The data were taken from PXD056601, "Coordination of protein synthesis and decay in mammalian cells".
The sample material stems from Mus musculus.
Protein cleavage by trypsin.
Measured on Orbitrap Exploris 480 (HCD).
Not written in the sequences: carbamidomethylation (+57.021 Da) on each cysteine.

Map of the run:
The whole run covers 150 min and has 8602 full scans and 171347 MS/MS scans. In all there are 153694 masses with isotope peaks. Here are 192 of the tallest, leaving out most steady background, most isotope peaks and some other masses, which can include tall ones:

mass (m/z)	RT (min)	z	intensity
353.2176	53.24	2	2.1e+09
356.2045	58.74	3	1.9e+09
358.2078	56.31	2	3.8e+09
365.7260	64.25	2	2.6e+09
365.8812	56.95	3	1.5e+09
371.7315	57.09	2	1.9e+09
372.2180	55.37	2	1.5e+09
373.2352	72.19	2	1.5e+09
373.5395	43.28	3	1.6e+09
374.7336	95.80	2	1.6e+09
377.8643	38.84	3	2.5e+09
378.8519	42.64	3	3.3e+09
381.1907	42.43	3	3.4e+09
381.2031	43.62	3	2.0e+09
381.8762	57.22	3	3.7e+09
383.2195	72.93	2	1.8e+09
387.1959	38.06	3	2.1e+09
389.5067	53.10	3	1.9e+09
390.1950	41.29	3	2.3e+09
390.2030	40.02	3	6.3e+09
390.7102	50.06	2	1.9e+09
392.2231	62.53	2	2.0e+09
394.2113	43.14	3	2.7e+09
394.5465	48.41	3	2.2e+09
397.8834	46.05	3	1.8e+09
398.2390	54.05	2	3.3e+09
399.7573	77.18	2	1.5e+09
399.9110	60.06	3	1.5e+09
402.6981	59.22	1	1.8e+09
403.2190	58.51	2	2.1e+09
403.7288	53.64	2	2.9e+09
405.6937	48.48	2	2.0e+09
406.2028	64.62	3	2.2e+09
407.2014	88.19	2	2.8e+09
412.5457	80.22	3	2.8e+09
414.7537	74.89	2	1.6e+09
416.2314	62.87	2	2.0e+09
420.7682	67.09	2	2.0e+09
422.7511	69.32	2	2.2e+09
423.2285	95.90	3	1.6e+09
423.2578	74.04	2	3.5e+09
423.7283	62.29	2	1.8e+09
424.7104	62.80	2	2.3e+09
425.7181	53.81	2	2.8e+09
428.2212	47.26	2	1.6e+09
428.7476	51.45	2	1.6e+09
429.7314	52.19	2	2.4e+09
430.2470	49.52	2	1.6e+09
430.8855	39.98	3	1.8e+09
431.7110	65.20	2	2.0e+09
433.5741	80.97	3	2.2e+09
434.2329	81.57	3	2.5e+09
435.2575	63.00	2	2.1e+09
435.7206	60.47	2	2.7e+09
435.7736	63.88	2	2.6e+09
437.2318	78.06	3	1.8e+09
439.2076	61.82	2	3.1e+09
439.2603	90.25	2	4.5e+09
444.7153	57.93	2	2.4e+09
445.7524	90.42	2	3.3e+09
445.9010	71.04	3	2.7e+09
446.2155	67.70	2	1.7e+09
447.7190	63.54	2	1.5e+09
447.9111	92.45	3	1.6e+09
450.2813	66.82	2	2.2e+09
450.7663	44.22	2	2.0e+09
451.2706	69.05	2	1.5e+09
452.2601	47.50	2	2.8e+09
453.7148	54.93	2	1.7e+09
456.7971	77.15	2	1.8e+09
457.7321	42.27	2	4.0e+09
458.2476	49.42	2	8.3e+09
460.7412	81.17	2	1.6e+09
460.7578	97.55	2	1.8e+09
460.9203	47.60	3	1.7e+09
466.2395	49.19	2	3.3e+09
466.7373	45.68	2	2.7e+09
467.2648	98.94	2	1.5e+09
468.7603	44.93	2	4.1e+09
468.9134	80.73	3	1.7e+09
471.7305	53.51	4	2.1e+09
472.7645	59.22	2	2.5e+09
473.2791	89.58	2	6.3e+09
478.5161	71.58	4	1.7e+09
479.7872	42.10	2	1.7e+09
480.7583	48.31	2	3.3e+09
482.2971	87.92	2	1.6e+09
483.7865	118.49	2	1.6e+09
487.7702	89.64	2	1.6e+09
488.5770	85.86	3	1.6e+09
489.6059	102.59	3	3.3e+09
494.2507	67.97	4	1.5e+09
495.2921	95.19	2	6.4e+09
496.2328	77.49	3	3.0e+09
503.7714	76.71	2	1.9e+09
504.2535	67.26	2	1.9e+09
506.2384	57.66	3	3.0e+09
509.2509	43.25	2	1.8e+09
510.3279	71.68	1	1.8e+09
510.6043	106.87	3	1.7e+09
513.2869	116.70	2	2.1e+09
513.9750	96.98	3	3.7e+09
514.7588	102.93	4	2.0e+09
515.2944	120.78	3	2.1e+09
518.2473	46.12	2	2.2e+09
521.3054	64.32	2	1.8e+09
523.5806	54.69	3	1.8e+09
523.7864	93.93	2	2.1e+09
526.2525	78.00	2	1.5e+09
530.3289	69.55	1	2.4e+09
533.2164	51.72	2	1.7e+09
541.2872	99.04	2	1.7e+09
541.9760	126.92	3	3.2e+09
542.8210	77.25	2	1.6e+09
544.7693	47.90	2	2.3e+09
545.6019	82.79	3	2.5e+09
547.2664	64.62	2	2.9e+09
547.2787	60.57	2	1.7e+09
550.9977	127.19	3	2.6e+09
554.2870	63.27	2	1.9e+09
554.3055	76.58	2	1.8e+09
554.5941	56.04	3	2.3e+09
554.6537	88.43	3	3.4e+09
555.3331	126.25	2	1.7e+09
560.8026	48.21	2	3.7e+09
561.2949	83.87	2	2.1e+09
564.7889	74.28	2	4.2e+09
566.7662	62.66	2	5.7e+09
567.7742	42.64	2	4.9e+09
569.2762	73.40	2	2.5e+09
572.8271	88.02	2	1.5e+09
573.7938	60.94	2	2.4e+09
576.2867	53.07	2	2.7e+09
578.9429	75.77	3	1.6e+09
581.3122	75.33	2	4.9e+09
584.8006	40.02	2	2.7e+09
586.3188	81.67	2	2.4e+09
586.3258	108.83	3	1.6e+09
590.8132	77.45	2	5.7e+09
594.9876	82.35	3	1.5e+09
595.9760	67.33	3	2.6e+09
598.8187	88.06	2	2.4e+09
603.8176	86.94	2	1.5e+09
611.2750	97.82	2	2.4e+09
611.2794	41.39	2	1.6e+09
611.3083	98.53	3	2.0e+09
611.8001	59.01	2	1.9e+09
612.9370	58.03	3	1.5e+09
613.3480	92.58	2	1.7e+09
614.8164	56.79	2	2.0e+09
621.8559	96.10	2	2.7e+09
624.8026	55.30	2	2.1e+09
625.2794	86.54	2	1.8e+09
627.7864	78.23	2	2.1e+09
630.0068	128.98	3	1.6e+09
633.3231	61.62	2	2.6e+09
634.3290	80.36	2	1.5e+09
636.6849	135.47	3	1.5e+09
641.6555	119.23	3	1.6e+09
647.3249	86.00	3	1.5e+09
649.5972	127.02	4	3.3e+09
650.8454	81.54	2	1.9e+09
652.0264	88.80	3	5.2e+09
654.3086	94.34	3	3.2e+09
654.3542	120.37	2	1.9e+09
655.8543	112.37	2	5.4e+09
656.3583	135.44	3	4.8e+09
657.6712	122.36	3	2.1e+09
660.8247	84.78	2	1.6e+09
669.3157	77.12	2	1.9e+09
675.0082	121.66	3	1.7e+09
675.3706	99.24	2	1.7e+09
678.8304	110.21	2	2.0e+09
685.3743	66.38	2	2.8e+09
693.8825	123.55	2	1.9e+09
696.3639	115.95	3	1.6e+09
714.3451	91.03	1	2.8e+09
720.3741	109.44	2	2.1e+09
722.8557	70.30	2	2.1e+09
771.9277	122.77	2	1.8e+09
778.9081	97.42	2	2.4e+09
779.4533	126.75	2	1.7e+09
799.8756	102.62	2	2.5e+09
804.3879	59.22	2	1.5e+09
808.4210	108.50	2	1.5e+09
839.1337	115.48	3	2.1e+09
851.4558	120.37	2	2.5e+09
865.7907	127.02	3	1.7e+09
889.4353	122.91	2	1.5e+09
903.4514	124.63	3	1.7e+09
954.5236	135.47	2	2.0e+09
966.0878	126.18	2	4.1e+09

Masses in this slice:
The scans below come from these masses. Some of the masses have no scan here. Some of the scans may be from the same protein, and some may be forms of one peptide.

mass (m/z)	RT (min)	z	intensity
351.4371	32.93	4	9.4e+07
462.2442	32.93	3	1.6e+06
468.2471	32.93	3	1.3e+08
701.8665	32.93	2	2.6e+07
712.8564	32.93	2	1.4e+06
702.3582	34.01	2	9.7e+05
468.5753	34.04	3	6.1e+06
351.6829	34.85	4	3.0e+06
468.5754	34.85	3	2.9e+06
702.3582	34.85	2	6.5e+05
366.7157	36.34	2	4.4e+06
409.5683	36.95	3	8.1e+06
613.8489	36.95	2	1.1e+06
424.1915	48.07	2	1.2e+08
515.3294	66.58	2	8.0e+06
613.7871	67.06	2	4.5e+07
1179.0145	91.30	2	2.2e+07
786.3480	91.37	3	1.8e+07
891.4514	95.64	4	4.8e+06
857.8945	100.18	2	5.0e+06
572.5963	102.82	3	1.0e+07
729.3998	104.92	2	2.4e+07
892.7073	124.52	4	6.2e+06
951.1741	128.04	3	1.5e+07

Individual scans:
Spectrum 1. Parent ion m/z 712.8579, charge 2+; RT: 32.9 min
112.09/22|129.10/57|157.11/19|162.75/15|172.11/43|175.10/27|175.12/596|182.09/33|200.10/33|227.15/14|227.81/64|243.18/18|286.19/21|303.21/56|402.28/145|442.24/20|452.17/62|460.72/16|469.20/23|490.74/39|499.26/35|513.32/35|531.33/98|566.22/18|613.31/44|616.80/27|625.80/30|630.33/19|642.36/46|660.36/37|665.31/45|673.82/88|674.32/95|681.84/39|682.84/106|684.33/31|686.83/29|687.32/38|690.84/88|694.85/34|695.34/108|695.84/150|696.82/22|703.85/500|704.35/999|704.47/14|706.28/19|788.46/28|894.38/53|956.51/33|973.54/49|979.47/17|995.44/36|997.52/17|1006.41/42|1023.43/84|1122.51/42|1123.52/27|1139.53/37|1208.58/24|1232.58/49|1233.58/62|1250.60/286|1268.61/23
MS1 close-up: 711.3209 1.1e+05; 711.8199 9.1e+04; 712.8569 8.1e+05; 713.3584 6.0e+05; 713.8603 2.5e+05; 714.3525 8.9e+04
Top candidate: QATENAKEEVKR, carrying a sodium ion in place of a proton (+21.982 Da) at an undetermined site - strong, 90%
Protein: Elongation factor 1-gamma (Eef1g, Q9D8N0)
Ions assigned: 704.35 precursor-NH3(2+), 175.12 y1, 703.85 precursor-H2O(2+), 1250.60 b11, 402.28 y3, 531.33 y4, 1023.43 b9, 452.17 b4, 1233.58 b11-NH3, 303.21 y2, 894.38 b8, 1232.58 b11-H2O, 973.54 y8, 642.36 y5-H2O, 613.31 y10(2+), 172.11 a2, 1006.41 b9-NH3, 1122.51 b10, 660.36 y5, 995.44 a9, 513.32 y4-H2O, 182.09 b2-H2O, 956.51 y8-NH3, 200.10 b2, 625.80 b11(2+), 788.46 y6, 616.80 b11-H2O(2+), 1208.58 y10-NH3, 112.09 R-NH3 immonium, 286.19 y2-NH3, 157.11 y1-H2O, 566.22 b5

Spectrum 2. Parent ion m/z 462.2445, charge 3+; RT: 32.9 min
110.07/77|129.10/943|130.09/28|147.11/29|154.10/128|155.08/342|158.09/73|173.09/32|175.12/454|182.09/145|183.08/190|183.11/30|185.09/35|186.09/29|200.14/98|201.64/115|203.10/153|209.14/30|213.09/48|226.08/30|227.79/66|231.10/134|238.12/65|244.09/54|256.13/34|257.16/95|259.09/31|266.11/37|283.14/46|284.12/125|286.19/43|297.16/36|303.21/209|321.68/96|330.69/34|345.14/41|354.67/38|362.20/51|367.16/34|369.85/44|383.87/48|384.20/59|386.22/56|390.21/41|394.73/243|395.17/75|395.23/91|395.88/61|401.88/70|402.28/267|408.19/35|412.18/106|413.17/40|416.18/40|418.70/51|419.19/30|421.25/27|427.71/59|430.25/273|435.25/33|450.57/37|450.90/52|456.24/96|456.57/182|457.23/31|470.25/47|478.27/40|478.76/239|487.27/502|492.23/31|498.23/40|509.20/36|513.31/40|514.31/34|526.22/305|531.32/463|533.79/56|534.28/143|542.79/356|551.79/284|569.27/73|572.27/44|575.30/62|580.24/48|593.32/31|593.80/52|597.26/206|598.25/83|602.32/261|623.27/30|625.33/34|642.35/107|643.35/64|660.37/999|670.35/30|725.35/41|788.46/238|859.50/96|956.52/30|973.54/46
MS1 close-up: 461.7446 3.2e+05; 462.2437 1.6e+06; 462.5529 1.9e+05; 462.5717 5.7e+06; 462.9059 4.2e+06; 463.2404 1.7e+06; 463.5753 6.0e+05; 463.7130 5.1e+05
Top candidate: QAT(-h2o)ENAKEEVKR - weak, 45%; or QATE(-h2o)NAKEEVKR - weak, 40%
Too few site-determining ions to place the modification firmly.
Protein: Elongation factor 1-gamma (Eef1g, Q9D8N0)
Ions assigned under the best match: 660.37 y5, 487.27 y8(2+), 531.32 y4, 175.12 y1, 542.79 y9-H2O(2+), 155.08 int. AT(-h2o), 526.22 b5, 551.79 y9(2+), 430.25 y7(2+), 402.28 y3, 394.73 y6(2+), 478.76 y8-NH3(2+), 788.46 y6, 303.21 y2, 597.26 b6, 183.08 b2-NH3, 456.57 precursor-NH3(3+), 182.09 b2-H2O, 231.10 int. EE-CO, 284.12 int. AT(-h2o)E, 201.64 y3(2+), 642.35 y5-H2O, 412.18 b4, 200.14 int. AK, 321.68 y5-H2O(2+), 456.24 precursor-H2O(3+), 859.50 y7, 257.16 y4-H2O(2+), 158.09 y1-NH3, 569.27 a6, 395.88 y10(3+), 427.71 b8(2+), 386.22 y6-NH3(2+), 244.09 int. EN, 418.70 b8-H2O(2+), 213.09 int. T(-h2o)E, 580.24 b6-NH3, 283.14 b3, 973.54 y8, 286.19 y2-NH3, 725.35 b7, 513.31 y4-H2O, 498.23 a5, 478.27 y8-H2O(2+), 354.67 b7-NH3(2+), 266.11 b3-NH3, 509.20 b5-NH3, 185.09 int. T(-h2o)E-CO, 330.69 y5(2+), 259.09 int. EE, 593.32 y10(2+), 492.23 b9(2+), 226.08 int. EN-H2O, 956.52 y8-NH3, 186.09 int. NA, 421.25 y7-H2O(2+)

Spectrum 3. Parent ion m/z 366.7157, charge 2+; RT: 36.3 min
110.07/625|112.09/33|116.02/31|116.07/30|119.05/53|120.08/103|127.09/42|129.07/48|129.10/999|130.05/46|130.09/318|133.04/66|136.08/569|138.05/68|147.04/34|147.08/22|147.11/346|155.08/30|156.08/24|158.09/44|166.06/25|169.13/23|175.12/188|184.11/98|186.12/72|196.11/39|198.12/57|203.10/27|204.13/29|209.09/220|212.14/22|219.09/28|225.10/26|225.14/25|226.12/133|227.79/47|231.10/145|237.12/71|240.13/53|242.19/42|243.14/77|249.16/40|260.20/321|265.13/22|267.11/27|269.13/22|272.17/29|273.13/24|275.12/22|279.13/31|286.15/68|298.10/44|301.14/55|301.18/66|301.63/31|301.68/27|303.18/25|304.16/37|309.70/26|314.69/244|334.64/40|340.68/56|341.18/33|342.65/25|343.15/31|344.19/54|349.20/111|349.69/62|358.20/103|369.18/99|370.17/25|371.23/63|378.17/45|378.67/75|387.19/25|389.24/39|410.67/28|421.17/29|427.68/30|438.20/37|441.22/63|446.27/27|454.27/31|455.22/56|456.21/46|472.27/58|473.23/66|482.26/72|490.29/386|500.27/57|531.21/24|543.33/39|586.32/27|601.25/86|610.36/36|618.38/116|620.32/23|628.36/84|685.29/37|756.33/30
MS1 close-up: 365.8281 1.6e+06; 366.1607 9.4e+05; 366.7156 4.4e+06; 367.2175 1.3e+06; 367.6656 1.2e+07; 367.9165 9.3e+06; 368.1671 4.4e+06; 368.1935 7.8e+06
Top candidate: KGGETIK - weak, 55%
Protein: Far upstream element-binding protein 2 (Khsrp, Q3U0V1) (or a close relative), if the peptide is right
Ions assigned: 129.10 y1-H2O, 490.29 y4, 147.11 y1, 260.20 y2, 130.09 y1-NH3, 226.12 b3-NH3, 358.20 precursor-NH3(2+), 243.14 b3, 186.12 b2, 237.12 b5(2+), 473.23 b5, 472.27 y4-H2O, 455.22 b5-H2O, 456.21 b5-NH3, 242.19 y2-H2O, 586.32 b6, 225.14 b3-H2O

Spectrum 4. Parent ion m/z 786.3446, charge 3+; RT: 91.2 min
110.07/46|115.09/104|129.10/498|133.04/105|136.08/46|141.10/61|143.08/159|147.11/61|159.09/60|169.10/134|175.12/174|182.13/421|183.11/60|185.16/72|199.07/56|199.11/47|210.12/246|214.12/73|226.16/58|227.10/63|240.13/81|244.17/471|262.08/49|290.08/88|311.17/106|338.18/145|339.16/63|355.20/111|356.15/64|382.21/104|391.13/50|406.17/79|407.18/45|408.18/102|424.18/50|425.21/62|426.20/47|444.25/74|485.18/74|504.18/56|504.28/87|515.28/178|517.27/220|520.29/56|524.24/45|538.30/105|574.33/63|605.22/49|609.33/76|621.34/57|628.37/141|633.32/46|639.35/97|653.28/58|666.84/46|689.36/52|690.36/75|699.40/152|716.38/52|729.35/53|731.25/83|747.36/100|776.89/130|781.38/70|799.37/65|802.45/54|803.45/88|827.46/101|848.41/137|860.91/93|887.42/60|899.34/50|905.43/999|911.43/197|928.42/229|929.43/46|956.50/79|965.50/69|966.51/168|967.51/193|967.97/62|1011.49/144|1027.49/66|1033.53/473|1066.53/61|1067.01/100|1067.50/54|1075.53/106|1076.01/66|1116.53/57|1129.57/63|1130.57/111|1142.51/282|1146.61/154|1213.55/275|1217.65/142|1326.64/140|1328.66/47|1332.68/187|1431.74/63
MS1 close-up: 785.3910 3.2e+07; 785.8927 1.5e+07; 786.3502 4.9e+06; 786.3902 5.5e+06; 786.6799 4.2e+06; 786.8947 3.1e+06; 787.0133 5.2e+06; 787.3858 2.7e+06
Top candidate: AAAPAPEEEMDECEQALAAEPK - very strong, 99%
Protein: Elongation factor 1-gamma (Eef1g, Q9D8N0)
Ions assigned: 129.10 y1-H2O, 244.17 y2, 515.28 y5, 143.08 b2, 699.40 y7, 628.37 y6, 355.20 y3-H2O, 311.17 b4, 133.04 C(cam) immonium, 382.21 b5, 115.09 a2, 827.46 y8, 956.50 y9, 444.25 y4, 214.12 b3, 147.11 y1, 226.16 y2-H2O, 1116.53 y10

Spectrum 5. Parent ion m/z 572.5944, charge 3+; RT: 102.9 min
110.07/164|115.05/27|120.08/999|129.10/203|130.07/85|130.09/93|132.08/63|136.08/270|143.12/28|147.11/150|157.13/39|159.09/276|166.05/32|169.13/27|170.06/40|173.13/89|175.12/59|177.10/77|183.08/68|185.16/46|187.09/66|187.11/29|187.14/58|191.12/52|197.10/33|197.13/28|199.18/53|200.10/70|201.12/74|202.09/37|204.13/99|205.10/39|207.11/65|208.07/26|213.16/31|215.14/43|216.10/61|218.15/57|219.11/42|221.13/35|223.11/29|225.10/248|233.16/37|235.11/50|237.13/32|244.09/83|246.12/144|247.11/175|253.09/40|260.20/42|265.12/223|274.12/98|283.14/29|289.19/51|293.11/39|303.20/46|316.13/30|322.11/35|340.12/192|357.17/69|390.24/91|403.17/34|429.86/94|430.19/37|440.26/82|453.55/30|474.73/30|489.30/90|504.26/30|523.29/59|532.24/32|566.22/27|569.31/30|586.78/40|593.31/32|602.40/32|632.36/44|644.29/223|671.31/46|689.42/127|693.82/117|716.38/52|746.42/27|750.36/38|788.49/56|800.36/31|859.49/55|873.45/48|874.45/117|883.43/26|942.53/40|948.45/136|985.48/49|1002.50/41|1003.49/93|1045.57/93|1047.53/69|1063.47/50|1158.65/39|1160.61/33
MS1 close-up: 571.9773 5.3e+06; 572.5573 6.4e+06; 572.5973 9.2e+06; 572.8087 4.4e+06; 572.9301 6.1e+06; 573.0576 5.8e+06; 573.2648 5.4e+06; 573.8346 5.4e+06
Top candidate: EYFSWEGTFQ(deam)HVGK - very strong, 98%
Protein: Elongation factor 1-gamma (Eef1g, Q9D8N0)
Ions assigned: 120.08 F immonium, 159.09 W immonium, 136.08 Y immonium, 265.12 a2, 129.10 y1-H2O, 110.07 H immonium, 147.11 y1, 874.45 y8, 204.13 y2, 1003.49 y9, 130.09 y1-NH3, 440.26 y4, 716.38 y6, 985.48 y9-H2O, 303.20 y3, 586.78 y10-NH3(2+), 293.11 b2, 569.31 y5, 187.11 y2-NH3

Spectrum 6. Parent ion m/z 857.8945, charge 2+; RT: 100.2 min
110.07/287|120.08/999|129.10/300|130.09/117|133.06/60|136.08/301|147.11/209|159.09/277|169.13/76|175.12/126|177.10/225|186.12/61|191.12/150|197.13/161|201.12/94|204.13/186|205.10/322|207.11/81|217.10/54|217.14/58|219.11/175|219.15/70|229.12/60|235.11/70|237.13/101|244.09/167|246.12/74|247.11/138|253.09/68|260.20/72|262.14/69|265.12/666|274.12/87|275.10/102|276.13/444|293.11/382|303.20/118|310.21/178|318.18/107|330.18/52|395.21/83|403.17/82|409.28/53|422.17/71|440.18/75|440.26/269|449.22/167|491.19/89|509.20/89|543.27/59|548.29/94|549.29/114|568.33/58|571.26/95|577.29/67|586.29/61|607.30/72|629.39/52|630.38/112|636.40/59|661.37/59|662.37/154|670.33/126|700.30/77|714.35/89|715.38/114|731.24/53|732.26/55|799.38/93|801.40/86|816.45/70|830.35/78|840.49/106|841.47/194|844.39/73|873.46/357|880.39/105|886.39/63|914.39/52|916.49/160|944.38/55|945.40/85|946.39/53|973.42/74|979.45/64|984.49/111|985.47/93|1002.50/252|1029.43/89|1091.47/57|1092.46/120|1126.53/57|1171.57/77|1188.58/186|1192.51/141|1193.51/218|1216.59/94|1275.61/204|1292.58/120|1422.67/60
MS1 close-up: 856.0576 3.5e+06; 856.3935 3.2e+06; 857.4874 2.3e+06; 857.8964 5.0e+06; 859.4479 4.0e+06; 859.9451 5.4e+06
Relative to scan 5, the neutral mass is about 0.99 Da lighter. Recurring here: scan 5's b2, y1, y2, y3 and y4. Shifted by that mass: scan 5's y5 to 568.33, y6 to 715.38, y8 to 873.46, y9 to 1002.50.
Top candidate: EYFSWEGTFQHVGK - very strong, 99%
Protein: Elongation factor 1-gamma (Eef1g, Q9D8N0)
Ions assigned: 120.08 F immonium, 265.12 a2, 293.11 b2, 873.46 y8, 136.08 Y immonium, 129.10 y1-H2O, 110.07 H immonium, 159.09 W immonium, 440.26 y4, 1002.50 y9, 147.11 y1, 1275.61 y11, 1188.58 y10, 204.13 y2, 303.20 y3, 130.09 y1-NH3, 715.38 y6, 984.49 y9-H2O, 275.10 b2-H2O, 237.13 int. HV, 985.47 y9-NH3, 509.20 b4-H2O, 274.12 int. SW, 207.11 int. FS-CO, 440.18 b3, 246.12 int. SW-CO, 422.17 b3-H2O, 235.11 int. FS, 816.45 y7, 586.29 y10-NH3(2+), 186.12 y2-H2O, 1422.67 y12, 568.33 y5
Probable second peptide in the scan: GFAFVTFDDHDTVDK, charge 2, m/z 857.39; its peaks: 205.10 b2, 262.14 y2, 276.13 b3, 577.29 y5, 1091.47 y9, 1192.51 y10

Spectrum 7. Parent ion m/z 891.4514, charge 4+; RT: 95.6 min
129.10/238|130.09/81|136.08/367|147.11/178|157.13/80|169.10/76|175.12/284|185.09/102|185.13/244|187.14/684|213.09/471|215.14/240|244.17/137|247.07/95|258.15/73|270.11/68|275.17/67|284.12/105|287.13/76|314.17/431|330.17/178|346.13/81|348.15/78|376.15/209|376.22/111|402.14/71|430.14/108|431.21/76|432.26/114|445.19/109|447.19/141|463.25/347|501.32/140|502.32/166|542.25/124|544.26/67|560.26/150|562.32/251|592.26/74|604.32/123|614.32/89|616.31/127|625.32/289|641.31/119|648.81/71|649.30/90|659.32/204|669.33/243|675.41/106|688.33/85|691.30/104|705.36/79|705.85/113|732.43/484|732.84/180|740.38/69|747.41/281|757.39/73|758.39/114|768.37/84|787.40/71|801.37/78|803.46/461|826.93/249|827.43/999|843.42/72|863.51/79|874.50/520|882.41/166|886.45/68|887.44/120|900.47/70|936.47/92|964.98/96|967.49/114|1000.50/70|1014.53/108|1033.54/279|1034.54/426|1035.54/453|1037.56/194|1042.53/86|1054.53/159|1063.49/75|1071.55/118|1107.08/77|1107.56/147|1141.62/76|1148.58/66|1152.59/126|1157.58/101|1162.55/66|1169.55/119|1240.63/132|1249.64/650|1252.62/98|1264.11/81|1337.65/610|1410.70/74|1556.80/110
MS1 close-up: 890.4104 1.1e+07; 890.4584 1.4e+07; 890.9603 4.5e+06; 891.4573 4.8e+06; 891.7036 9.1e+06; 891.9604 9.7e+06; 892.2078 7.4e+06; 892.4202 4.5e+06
Top candidate: TLDTEVVEKPTKEETVVENATPDYAAGLVSTQK - very strong, 99%
Protein: Negative elongation factor A (Nelfa, Q8BG30)
Ions assigned: 187.14 a2, 1249.64 y12, 874.50 y9, 732.43 y7, 213.09 int. PD, 803.46 y8, 136.08 Y immonium, 463.25 y4, 625.32 y12(2+), 562.32 y5, 215.14 b2, 129.10 y1-H2O, 376.15 int. PDY, 659.32 b6, 1037.56 y10, 147.11 y1, 330.17 b3, 560.26 b5, 447.19 int. PDYA, 1152.59 y11, 542.25 b5-H2O, 887.44 b8, 641.31 b6-H2O, 1071.55 b19(2+), 758.39 b7, 376.22 y3, 445.19 int. DTEV, 1014.53 b18(2+), 675.41 y6, 185.09 int. PD-CO, 1157.58 b21(2+), 346.13 int. DTE, 130.09 y1-NH3, 1107.08 b20(2+), 287.13 int. NAT, 431.21 b4, 258.15 y2-NH3, 900.47 b16(2+), 740.38 b7-H2O, 275.17 y2, 1148.58 b21-H2O(2+)
Probable second peptide in the scan: LAEMPADSGYPAYLGAR, charge 2, m/z 891.43; its peaks: 175.12 y1, 185.13 b2, 314.17 b3, 747.41 y7, 1054.53 y10, 1169.55 y11, 1337.65 y13

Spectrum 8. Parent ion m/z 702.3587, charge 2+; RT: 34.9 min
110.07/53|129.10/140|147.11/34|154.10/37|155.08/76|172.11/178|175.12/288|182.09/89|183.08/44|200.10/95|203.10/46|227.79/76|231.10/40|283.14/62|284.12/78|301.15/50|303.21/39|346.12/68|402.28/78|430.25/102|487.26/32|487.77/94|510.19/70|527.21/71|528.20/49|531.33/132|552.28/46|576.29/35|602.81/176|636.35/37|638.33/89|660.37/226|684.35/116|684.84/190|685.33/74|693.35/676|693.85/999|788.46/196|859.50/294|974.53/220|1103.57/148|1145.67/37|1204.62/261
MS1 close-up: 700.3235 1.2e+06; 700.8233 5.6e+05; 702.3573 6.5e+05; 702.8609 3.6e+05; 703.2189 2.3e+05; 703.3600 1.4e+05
Against scan 1, this peptide measures about 21.00 Da lighter. Recurring here: scan 1's b2, y1, y2, y3, y4, y5 and y6. Moved by the same mass, divided by the ion's charge: that scan's y10(2+) to 602.81.
Top candidate: QATEN(deam)AKEEVKR - very strong, 99%
Protein: Elongation factor 1-gamma (Eef1g, Q9D8N0)
Ions assigned: 693.85 precursor-NH3(2+), 693.35 precursor-H2O(2+), 859.50 y7, 175.12 y1, 1204.62 y10, 660.37 y5, 974.53 y8, 788.46 y6, 172.11 a2, 602.81 y10(2+), 1103.57 y9, 531.33 y4, 430.25 y7(2+), 200.10 b2, 487.77 y8(2+), 638.33 y11(2+), 182.09 b2-H2O, 284.12 b3-NH3, 402.28 y3, 527.21 b5-H2O, 346.12 int. TEN(deam), 283.14 b3-H2O, 301.15 b3, 528.20 b5-NH3, 203.10 int. TE-CO, 552.28 y9(2+), 183.08 b2-NH3, 231.10 int. TE, 303.21 y2

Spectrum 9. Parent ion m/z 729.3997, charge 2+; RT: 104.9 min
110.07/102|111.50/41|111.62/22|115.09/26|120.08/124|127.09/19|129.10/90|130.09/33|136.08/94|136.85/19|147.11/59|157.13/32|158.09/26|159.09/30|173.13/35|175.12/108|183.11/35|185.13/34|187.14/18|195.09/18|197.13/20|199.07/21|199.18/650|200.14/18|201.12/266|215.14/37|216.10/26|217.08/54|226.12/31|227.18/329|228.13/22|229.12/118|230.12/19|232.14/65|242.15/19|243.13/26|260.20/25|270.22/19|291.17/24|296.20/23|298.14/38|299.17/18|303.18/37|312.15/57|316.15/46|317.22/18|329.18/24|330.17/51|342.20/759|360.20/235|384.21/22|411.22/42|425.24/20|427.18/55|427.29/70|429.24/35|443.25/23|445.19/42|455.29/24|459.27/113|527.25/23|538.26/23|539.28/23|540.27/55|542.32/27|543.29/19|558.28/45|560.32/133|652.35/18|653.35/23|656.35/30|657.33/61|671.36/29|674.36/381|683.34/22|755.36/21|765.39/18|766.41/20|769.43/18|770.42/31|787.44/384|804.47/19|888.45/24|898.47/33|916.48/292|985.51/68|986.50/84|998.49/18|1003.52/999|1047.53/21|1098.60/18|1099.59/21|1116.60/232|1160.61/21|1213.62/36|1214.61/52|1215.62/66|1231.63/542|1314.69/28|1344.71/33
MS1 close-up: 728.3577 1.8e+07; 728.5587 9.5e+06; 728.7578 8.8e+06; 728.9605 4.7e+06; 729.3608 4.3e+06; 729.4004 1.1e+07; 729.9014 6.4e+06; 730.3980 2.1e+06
Top candidate: LLDISELNTVGAGR - very strong, 99%
Protein: Negative elongation factor A (Nelfa, Q8BG30)
Ions assigned: 1003.52 y10, 342.20 b3, 199.18 a2, 1231.63 y12, 787.44 y8, 674.36 y7, 227.18 b2, 916.48 y9, 201.12 int. IS, 360.20 y4, 1116.60 y11, 560.32 y6, 229.12 int. LD, 459.27 y5, 175.12 y1, 427.29 a4, 985.51 y10-H2O, 1215.62 y12-H2O 2nd isotope, 232.14 y2, 657.33 y7-NH3, 312.15 int. ISE-H2O, 217.08 int. SE, 1214.61 y12-H2O isotope, 330.17 int. ISE, 316.15 int. DIS, 445.19 int. DISE, 298.14 int. DIS-H2O, 303.18 y3, 215.14 int. EL-CO, 1213.62 y12-H2O, 183.11 int. IS-H2O, 173.13 int. IS-CO, 1344.71 y13, 898.47 y9-H2O, 770.42 y8-NH3, 656.35 y7-H2O, 671.36 b6, 542.32 b5, 158.09 y1-NH3, 243.13 int. EL, 216.10 int. NT, 329.18 int. LNT, 455.29 b4, 653.35 b6-H2O, 228.13 int. LN, 199.07 int. SE-H2O, 769.43 y8-H2O, 200.14 int. LN-CO, 1098.60 b10

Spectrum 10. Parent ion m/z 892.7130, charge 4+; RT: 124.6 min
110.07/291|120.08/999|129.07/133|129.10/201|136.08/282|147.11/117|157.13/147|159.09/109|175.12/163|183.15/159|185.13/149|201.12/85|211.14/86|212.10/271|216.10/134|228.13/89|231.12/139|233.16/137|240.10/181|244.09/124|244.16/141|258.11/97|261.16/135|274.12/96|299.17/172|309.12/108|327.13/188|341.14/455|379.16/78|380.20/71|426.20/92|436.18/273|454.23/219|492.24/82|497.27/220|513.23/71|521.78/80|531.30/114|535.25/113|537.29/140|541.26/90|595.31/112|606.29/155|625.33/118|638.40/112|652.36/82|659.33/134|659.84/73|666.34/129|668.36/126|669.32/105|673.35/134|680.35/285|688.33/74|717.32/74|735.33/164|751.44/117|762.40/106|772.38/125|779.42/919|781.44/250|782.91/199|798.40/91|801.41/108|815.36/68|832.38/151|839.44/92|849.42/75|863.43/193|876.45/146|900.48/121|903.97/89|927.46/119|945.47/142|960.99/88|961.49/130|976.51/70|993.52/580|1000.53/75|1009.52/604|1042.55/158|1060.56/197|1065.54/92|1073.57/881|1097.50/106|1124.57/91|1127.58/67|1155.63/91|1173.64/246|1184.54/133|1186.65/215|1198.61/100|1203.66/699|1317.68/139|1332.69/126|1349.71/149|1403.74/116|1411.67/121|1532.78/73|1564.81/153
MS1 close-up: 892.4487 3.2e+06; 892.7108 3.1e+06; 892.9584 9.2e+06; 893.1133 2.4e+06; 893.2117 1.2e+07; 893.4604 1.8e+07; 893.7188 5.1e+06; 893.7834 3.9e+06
Top candidate: IANLMHVPPSLFTEPNEISQYLPIKEAVCEK - very strong, 99%
Protein: TIP41-like protein (Tiprl, Q8BH58)
Ions assigned: 120.08 F immonium, 779.42 b7, 1073.57 y9, 1009.52 y17(2+), 341.14 int. EPN, 110.07 H immonium, 680.35 b6, 136.08 Y immonium, 436.18 y3, 212.10 int. PN, 1173.64 b11, 454.23 int. PNEI, 1186.65 y10, 129.10 y1-H2O, 782.91 y13(2+), 1060.56 b10, 863.43 y7, 299.17 b3, 735.33 y6, 183.15 int. LP-CO, 1042.55 b10-H2O, 606.29 y5, 1564.81 y13, 1349.71 y11, 185.13 b2, 157.13 a2, 537.29 y9(2+), 233.16 int. LF-CO, 261.16 int. LF, 673.35 y17(3+), 216.10 int. SQ, 961.49 y16(2+) isotope, 1332.69 y11-NH3, 244.09 int. NE, 147.11 y1, 1403.74 b13-H2O, 535.25 y4, 762.40 b7-NH3, 669.32 int. PNEISQ, 839.44 y14(2+), 1124.57 y19(2+), 1155.63 b11-H2O, 541.26 int. PNEIS, 903.97 y15(2+), 228.13 int. NL, 960.99 y16(2+), 211.14 int. LP, 201.12 int. SL, 652.36 a6, 521.78 b10-H2O(2+), 379.16 int. SQY, 717.32 y6-H2O, 1532.78 b14-H2O, 976.51 y8

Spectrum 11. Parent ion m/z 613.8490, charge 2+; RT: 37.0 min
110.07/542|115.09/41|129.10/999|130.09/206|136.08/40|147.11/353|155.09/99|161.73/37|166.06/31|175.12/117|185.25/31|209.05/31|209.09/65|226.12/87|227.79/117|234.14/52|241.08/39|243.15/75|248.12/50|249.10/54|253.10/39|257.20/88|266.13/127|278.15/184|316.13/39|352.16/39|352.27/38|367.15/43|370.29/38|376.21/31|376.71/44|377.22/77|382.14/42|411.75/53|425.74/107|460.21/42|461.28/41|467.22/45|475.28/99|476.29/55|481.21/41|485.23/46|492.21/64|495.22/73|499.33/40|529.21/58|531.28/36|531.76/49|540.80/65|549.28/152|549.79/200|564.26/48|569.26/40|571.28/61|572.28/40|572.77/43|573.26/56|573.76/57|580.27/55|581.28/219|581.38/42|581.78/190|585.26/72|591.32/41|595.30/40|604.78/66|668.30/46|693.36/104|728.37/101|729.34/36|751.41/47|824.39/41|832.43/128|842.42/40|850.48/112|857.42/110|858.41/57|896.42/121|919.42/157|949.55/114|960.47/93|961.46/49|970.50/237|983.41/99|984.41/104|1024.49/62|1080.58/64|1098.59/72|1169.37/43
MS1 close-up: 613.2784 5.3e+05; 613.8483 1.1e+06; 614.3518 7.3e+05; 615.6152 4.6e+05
Top candidate: KKIEHDVVMK - very strong, 99%
Protein: Leydig cell tumor 10 kDa protein homolog (D8Ertd738e, Q8R1F0)
Ions assigned: 129.10 y1-H2O, 110.07 H immonium, 147.11 y1, 970.50 y8, 130.09 y1-NH3, 278.15 y2, 949.55 b8, 850.48 b7, 857.42 y7, 425.74 b7(2+), 728.37 y6, 475.28 b8(2+), 257.20 b2, 377.22 y3, 1098.59 y9, 540.80 b9(2+), 1080.58 b9, 476.29 y4, 751.41 b6, 591.32 y5, 499.33 b4, 352.16 int. HDV, 352.27 b3-H2O, 376.21 b6(2+)

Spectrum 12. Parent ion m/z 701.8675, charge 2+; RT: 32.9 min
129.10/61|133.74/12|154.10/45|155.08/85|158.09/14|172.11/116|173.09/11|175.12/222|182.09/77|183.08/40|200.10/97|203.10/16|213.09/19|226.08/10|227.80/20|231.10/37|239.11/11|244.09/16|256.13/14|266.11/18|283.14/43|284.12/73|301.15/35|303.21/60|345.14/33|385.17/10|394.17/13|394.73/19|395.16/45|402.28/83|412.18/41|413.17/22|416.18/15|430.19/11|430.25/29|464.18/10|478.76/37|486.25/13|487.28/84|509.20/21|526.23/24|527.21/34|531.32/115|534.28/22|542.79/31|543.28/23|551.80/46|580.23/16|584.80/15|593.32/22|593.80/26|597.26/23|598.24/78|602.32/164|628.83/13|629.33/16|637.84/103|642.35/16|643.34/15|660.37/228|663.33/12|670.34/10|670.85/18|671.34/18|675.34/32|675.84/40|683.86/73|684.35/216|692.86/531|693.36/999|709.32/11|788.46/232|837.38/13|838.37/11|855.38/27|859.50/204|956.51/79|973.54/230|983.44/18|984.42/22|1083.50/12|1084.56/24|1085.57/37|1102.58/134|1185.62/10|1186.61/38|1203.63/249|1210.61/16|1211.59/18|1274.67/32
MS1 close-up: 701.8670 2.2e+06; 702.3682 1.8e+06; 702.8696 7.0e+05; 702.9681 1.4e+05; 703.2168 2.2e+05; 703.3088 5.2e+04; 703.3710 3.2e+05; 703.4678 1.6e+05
Against scan 8, the neutral mass is about 0.98 Da lighter. Recurring here: that scan's y1, y2, y3, y4, y5, y6, y7 and y7(2+). Shifted by that mass, divided by the ion's charge: that scan's y8 to 973.54, y8(2+) to 487.28, y9 to 1102.58, y9(2+) to 551.80, y10 to 1203.63.
Top candidate: QATENAKEEVKR - very strong, 99%
Protein: Elongation factor 1-gamma (Eef1g, Q9D8N0)
Ions assigned: 693.36 precursor-NH3(2+), 692.86 precursor-H2O(2+), 1203.63 y10, 788.46 y6, 973.54 y8, 660.37 y5, 175.12 y1, 859.50 y7, 602.32 y10(2+), 1102.58 y9, 172.11 a2, 531.32 y4, 637.84 y11(2+), 200.10 b2, 155.08 int. AT-H2O, 487.28 y8(2+), 402.28 y3, 956.51 y8-NH3, 598.24 b6-NH3, 182.09 b2-H2O, 284.12 b3-NH3, 303.21 y2, 551.80 y9(2+), 283.14 b3-H2O, 412.18 b4-H2O, 183.08 b2-NH3, 1186.61 y10-NH3, 478.76 y8-NH3(2+), 231.10 int. TE, 1085.57 y9-NH3, 301.15 b3, 527.21 b5-NH3, 345.14 int. TEN, 1274.67 y11, 542.79 y9-H2O(2+), 430.25 y7(2+), 855.38 b8-NH3, 593.80 y10-NH3(2+), 526.23 b5-H2O, 597.26 b6-H2O, 543.28 y9-NH3(2+), 413.17 b4-NH3, 593.32 y10-H2O(2+), 984.42 b9-NH3, 213.09 int. TE-H2O, 394.73 y6(2+), 1211.59 b11-NH3, 983.44 b9-H2O, 629.33 y11-NH3(2+), 1210.61 b11-H2O, 244.09 int. EN, 642.35 y5-H2O, 203.10 int. TE-CO, 643.34 y5-NH3, 416.18 int. ATEN, 158.09 y1-NH3, 486.25 int. KEEV, 628.83 y11-H2O(2+), 1083.50 b10-NH3, 430.19 b4, 173.09 int. AT, 1185.62 y10-H2O, 226.08 int. EN-H2O

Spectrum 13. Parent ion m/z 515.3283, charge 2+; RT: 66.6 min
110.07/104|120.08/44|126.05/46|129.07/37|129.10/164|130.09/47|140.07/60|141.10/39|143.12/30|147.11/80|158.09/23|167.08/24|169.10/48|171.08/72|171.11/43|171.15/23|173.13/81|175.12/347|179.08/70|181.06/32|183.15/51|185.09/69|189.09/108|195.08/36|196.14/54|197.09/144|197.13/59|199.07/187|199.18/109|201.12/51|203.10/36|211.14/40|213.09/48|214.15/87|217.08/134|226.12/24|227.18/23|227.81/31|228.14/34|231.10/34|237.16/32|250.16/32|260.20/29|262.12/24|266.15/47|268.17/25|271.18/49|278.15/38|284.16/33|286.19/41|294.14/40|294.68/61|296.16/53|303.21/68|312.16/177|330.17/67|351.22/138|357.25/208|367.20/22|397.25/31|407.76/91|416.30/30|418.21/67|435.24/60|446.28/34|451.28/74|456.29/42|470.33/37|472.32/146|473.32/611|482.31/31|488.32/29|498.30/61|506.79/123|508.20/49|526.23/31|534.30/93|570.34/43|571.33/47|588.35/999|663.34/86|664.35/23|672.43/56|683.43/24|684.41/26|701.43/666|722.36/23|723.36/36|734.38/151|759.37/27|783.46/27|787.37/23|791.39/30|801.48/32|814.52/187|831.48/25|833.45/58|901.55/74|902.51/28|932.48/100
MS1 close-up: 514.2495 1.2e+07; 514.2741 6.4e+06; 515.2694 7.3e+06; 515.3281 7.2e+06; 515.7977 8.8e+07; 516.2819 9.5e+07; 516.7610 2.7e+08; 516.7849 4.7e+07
Top candidate: KSLEVGIRK - strong, 90%
Protein: Leydig cell tumor 10 kDa protein homolog (D8Ertd738e, Q8R1F0)
Ions assigned: 701.43 y6, 473.32 y4, 814.52 y7, 312.16 int. SLE-H2O, 129.10 y1-H2O, 351.22 y6(2+), 407.76 y7(2+), 147.11 y1, 901.55 y8, 451.28 y8(2+), 303.21 y2, 330.17 int. SLE, 130.09 y1-NH3, 456.29 y4-NH3, 286.19 y2-NH3, 237.16 y4(2+), 416.30 y3, 684.41 y6-NH3, 683.43 y6-H2O

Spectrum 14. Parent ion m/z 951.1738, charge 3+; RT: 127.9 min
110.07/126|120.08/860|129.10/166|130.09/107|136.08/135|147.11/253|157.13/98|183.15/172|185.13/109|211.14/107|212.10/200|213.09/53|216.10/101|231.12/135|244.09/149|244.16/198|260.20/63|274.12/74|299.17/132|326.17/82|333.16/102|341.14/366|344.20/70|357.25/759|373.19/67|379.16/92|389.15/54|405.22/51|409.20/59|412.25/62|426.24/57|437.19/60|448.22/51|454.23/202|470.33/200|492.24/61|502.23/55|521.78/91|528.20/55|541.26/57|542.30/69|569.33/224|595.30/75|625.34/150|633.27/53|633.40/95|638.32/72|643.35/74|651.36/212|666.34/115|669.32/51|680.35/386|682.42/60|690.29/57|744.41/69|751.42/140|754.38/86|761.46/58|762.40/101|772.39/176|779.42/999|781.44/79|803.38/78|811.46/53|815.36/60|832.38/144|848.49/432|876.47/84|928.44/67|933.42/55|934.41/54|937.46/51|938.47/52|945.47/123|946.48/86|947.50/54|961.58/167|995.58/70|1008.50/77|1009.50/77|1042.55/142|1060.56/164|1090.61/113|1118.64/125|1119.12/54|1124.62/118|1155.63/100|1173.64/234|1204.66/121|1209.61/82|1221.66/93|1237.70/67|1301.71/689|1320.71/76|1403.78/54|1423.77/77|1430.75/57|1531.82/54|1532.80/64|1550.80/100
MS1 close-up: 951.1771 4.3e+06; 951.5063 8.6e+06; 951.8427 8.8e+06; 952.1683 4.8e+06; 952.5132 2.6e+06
Against scan 10, the neutral mass is about 716.32 Da lighter. The peaks in common include scan 10's b2, b3, b6, b7, b10, b11 and y1. Shifted by that mass, divided by the ion's charge: scan 10's y9 to 357.25 (y3 here), y10 to 470.33 (y4 here), y11 to 633.40 (y5 here), y13 to 848.49 (y7 here), y17(2+) to 651.36 (y11(2+) here).
Top candidate: IANLMHVPPSLFTEPNEISQYLPIK - very strong, 99%
Protein: TIP41-like protein (Tiprl, Q8BH58)
Ions assigned: 779.42 b7, 120.08 F immonium, 357.25 y3, 1301.71 y11, 848.49 y7, 680.35 b6, 341.14 int. EPN, 147.11 y1, 1173.64 b11, 651.36 y11(2+), 454.23 int. PNEI, 212.10 int. PN, 470.33 y4, 183.15 int. LP-CO, 961.58 y8, 129.10 y1-H2O, 1060.56 b10, 244.09 int. NE, 1042.55 b10-H2O, 751.42 a7, 136.08 Y immonium, 299.17 b3, 110.07 H immonium, 1204.66 y10, 1090.61 y9, 185.13 b2, 130.09 y1-NH3, 211.14 int. LP, 216.10 int. SQ, 762.40 b7-NH3, 1550.80 b14, 1155.63 b11-H2O, 157.13 a2, 633.40 y5, 379.16 int. SQY, 521.78 b10-H2O(2+), 876.47 b8, 1320.71 b12, 643.35 int. PPSLFT, 542.30 int. PPSLF, 1532.80 b14-H2O, 260.20 y2, 412.25 b4, 492.24 int. ISQY, 761.46 y6, 541.26 int. PNEIS, 1430.75 y12, 669.32 int. PNEISQ, 937.46 b17-NH3(2+), 405.22 int. QYL

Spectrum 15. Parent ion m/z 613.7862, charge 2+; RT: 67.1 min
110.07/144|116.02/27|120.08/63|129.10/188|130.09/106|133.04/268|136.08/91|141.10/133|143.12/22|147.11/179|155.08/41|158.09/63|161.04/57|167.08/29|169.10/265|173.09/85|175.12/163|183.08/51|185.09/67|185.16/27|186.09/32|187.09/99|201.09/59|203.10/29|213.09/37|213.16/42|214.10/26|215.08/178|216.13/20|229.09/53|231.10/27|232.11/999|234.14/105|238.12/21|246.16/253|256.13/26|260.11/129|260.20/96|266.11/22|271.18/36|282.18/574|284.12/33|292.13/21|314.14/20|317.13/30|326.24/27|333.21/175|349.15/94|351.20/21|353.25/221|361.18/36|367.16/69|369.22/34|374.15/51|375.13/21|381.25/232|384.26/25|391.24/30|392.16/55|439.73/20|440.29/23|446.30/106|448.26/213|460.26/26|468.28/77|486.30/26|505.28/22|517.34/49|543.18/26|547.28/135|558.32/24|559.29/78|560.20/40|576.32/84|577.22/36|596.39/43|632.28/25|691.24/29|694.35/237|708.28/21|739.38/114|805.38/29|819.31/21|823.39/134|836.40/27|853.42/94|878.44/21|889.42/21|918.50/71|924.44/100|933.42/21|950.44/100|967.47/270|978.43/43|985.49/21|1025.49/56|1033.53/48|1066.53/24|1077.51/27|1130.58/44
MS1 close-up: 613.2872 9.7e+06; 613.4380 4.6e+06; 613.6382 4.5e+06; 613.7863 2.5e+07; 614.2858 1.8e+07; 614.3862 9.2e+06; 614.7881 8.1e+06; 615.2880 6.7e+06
Top candidate: CVNNYQGMLK - very strong, 99%
Protein: TIP41-like protein (Tiprl, Q8BH58)
Ions assigned: 232.11 a2, 967.47 y8, 133.04 a1, 448.26 y4, 129.10 y1-H2O, 147.11 y1, 260.11 b2, 739.38 y6, 130.09 y1-NH3, 950.44 y8-NH3, 260.20 y2, 349.15 int. YQG, 853.42 y7, 136.08 Y immonium, 576.32 y5, 559.29 y5-NH3, 392.16 int. NNY, 374.15 b3, 391.24 y3, 317.13 int. QGM, 836.40 y7-NH3, 1066.53 y9, 819.31 b7-NH3
Probable second peptide in the scan: EATTEFSVDAR, charge 2, m/z 613.29; its peaks: 175.12 y1, 201.09 b2, 246.16 y2, 361.18 y3, 547.28 y5, 694.35 y6, 823.39 y7, 924.44 y8, 1025.49 y9

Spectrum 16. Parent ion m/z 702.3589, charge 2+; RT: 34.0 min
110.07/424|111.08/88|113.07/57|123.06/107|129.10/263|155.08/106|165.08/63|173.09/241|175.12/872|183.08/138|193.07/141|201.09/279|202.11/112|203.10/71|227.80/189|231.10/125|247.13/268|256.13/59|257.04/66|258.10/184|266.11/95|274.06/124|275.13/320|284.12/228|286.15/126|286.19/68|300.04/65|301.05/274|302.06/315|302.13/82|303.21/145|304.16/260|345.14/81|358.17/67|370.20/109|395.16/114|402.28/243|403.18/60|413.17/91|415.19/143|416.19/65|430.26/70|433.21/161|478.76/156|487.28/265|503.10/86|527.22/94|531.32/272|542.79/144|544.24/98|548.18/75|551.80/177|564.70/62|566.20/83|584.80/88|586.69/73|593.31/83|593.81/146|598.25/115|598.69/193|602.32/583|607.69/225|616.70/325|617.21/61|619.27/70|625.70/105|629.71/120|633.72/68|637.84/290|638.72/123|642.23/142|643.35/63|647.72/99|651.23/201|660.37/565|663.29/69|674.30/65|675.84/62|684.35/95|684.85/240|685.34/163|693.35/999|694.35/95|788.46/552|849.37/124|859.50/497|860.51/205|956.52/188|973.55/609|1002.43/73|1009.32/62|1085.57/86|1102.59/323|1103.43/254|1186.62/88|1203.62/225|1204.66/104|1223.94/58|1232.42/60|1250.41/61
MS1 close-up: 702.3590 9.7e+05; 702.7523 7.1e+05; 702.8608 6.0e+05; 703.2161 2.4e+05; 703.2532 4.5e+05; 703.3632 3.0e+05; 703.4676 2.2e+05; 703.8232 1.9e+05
The same precursor as scan 8. A modification may sit on another residue here, which would move the fragments between the two sites. The peaks in common include that scan's y1, y2, y3, y4, y5, y6, y7 and y7(2+).
Top candidate: Q(deam)ATENAKEEVKR - very strong, 99%
Protein: Elongation factor 1-gamma (Eef1g, Q9D8N0)
Ions assigned: 693.35 precursor-H2O(2+), 175.12 y1, 973.55 y8, 602.32 y10(2+), 660.37 y5, 788.46 y6, 859.50 y7, 1102.59 y9, 637.84 y11(2+), 201.09 b2, 531.32 y4, 487.28 y8(2+), 402.28 y3, 173.09 a2, 284.12 b3-H2O, 1203.62 y10, 956.52 y8-NH3, 551.80 y9(2+), 478.76 y8-NH3(2+), 593.81 y10-NH3(2+), 303.21 y2, 542.79 y9-H2O(2+), 183.08 b2-H2O, 231.10 int. TE, 598.25 b6-H2O, 527.22 b5-H2O, 413.17 b4-H2O, 1186.62 y10-NH3, 1085.57 y9-NH3, 593.31 y10-H2O(2+), 302.13 b3, 345.14 int. TEN, 1002.43 b9, 203.10 int. TE-CO, 430.26 y7(2+), 286.19 y2-NH3, 643.35 y5-NH3

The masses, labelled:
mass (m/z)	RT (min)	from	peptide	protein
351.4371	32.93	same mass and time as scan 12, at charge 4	QATENAKEEVKR	Eef1g
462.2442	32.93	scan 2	QAT(-h2o)ENAKEEVKR (site uncertain)	Eef1g
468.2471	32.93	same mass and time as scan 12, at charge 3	QATENAKEEVKR	Eef1g
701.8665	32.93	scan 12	QATENAKEEVKR	Eef1g
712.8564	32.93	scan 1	QATENAKEEVKR with a sodium ion in place of a proton (+21.982 Da) (unlocalised)	Eef1g
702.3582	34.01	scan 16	Q(deam)ATENAKEEVKR	Eef1g
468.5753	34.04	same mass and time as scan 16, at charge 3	Q(deam)ATENAKEEVKR	Eef1g
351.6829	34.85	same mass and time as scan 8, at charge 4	QATEN(deam)AKEEVKR	Eef1g
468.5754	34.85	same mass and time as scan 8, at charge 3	QATEN(deam)AKEEVKR	Eef1g
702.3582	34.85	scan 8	QATEN(deam)AKEEVKR	Eef1g
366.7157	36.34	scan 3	KGGETIK (uncertain)	Khsrp (or a close relative), if the peptide is right
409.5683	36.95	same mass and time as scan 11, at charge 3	KKIEHDVVMK	D8Ertd738e
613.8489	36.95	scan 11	KKIEHDVVMK	D8Ertd738e
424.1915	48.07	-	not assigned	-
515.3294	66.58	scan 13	KSLEVGIRK	D8Ertd738e
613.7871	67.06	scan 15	CVNNYQGMLK	Tiprl
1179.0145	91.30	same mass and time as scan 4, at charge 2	AAAPAPEEEMDECEQALAAEPK	Eef1g
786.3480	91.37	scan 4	AAAPAPEEEMDECEQALAAEPK	Eef1g
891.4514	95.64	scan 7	TLDTEVVEKPTKEETVVENATPDYAAGLVSTQK	Nelfa
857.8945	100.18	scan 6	EYFSWEGTFQHVGK	Eef1g
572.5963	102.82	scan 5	EYFSWEGTFQ(deam)HVGK	Eef1g
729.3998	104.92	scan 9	LLDISELNTVGAGR	Nelfa
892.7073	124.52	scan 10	IANLMHVPPSLFTEPNEISQYLPIKEAVCEK	Tiprl
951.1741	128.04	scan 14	IANLMHVPPSLFTEPNEISQYLPIK	Tiprl

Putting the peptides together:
- Scans 1, 2, 4, 5, 6, 8, 12 and 16: 3 peptides of Elongation factor 1-gamma (Eef1g, Q9D8N0). These scans cover residues 126-137, 254-275 and 415-428 of its 437 residues.
- Scans 7 and 9: 2 peptides of Negative elongation factor A (Nelfa, Q8BG30). These scans cover residues 256-269 and 277-309 of its 530 residues.
- Scans 10, 14 and 15: 3 peptides of TIP41-like protein (Tiprl, Q8BH58). These scans cover residues 75-84 and 221-251 of its 271 residues.
- Scans 11 and 13: 2 peptides of Leydig cell tumor 10 kDa protein homolog (D8Ertd738e, Q8R1F0). These scans cover residues 48-65 of its 94 residues.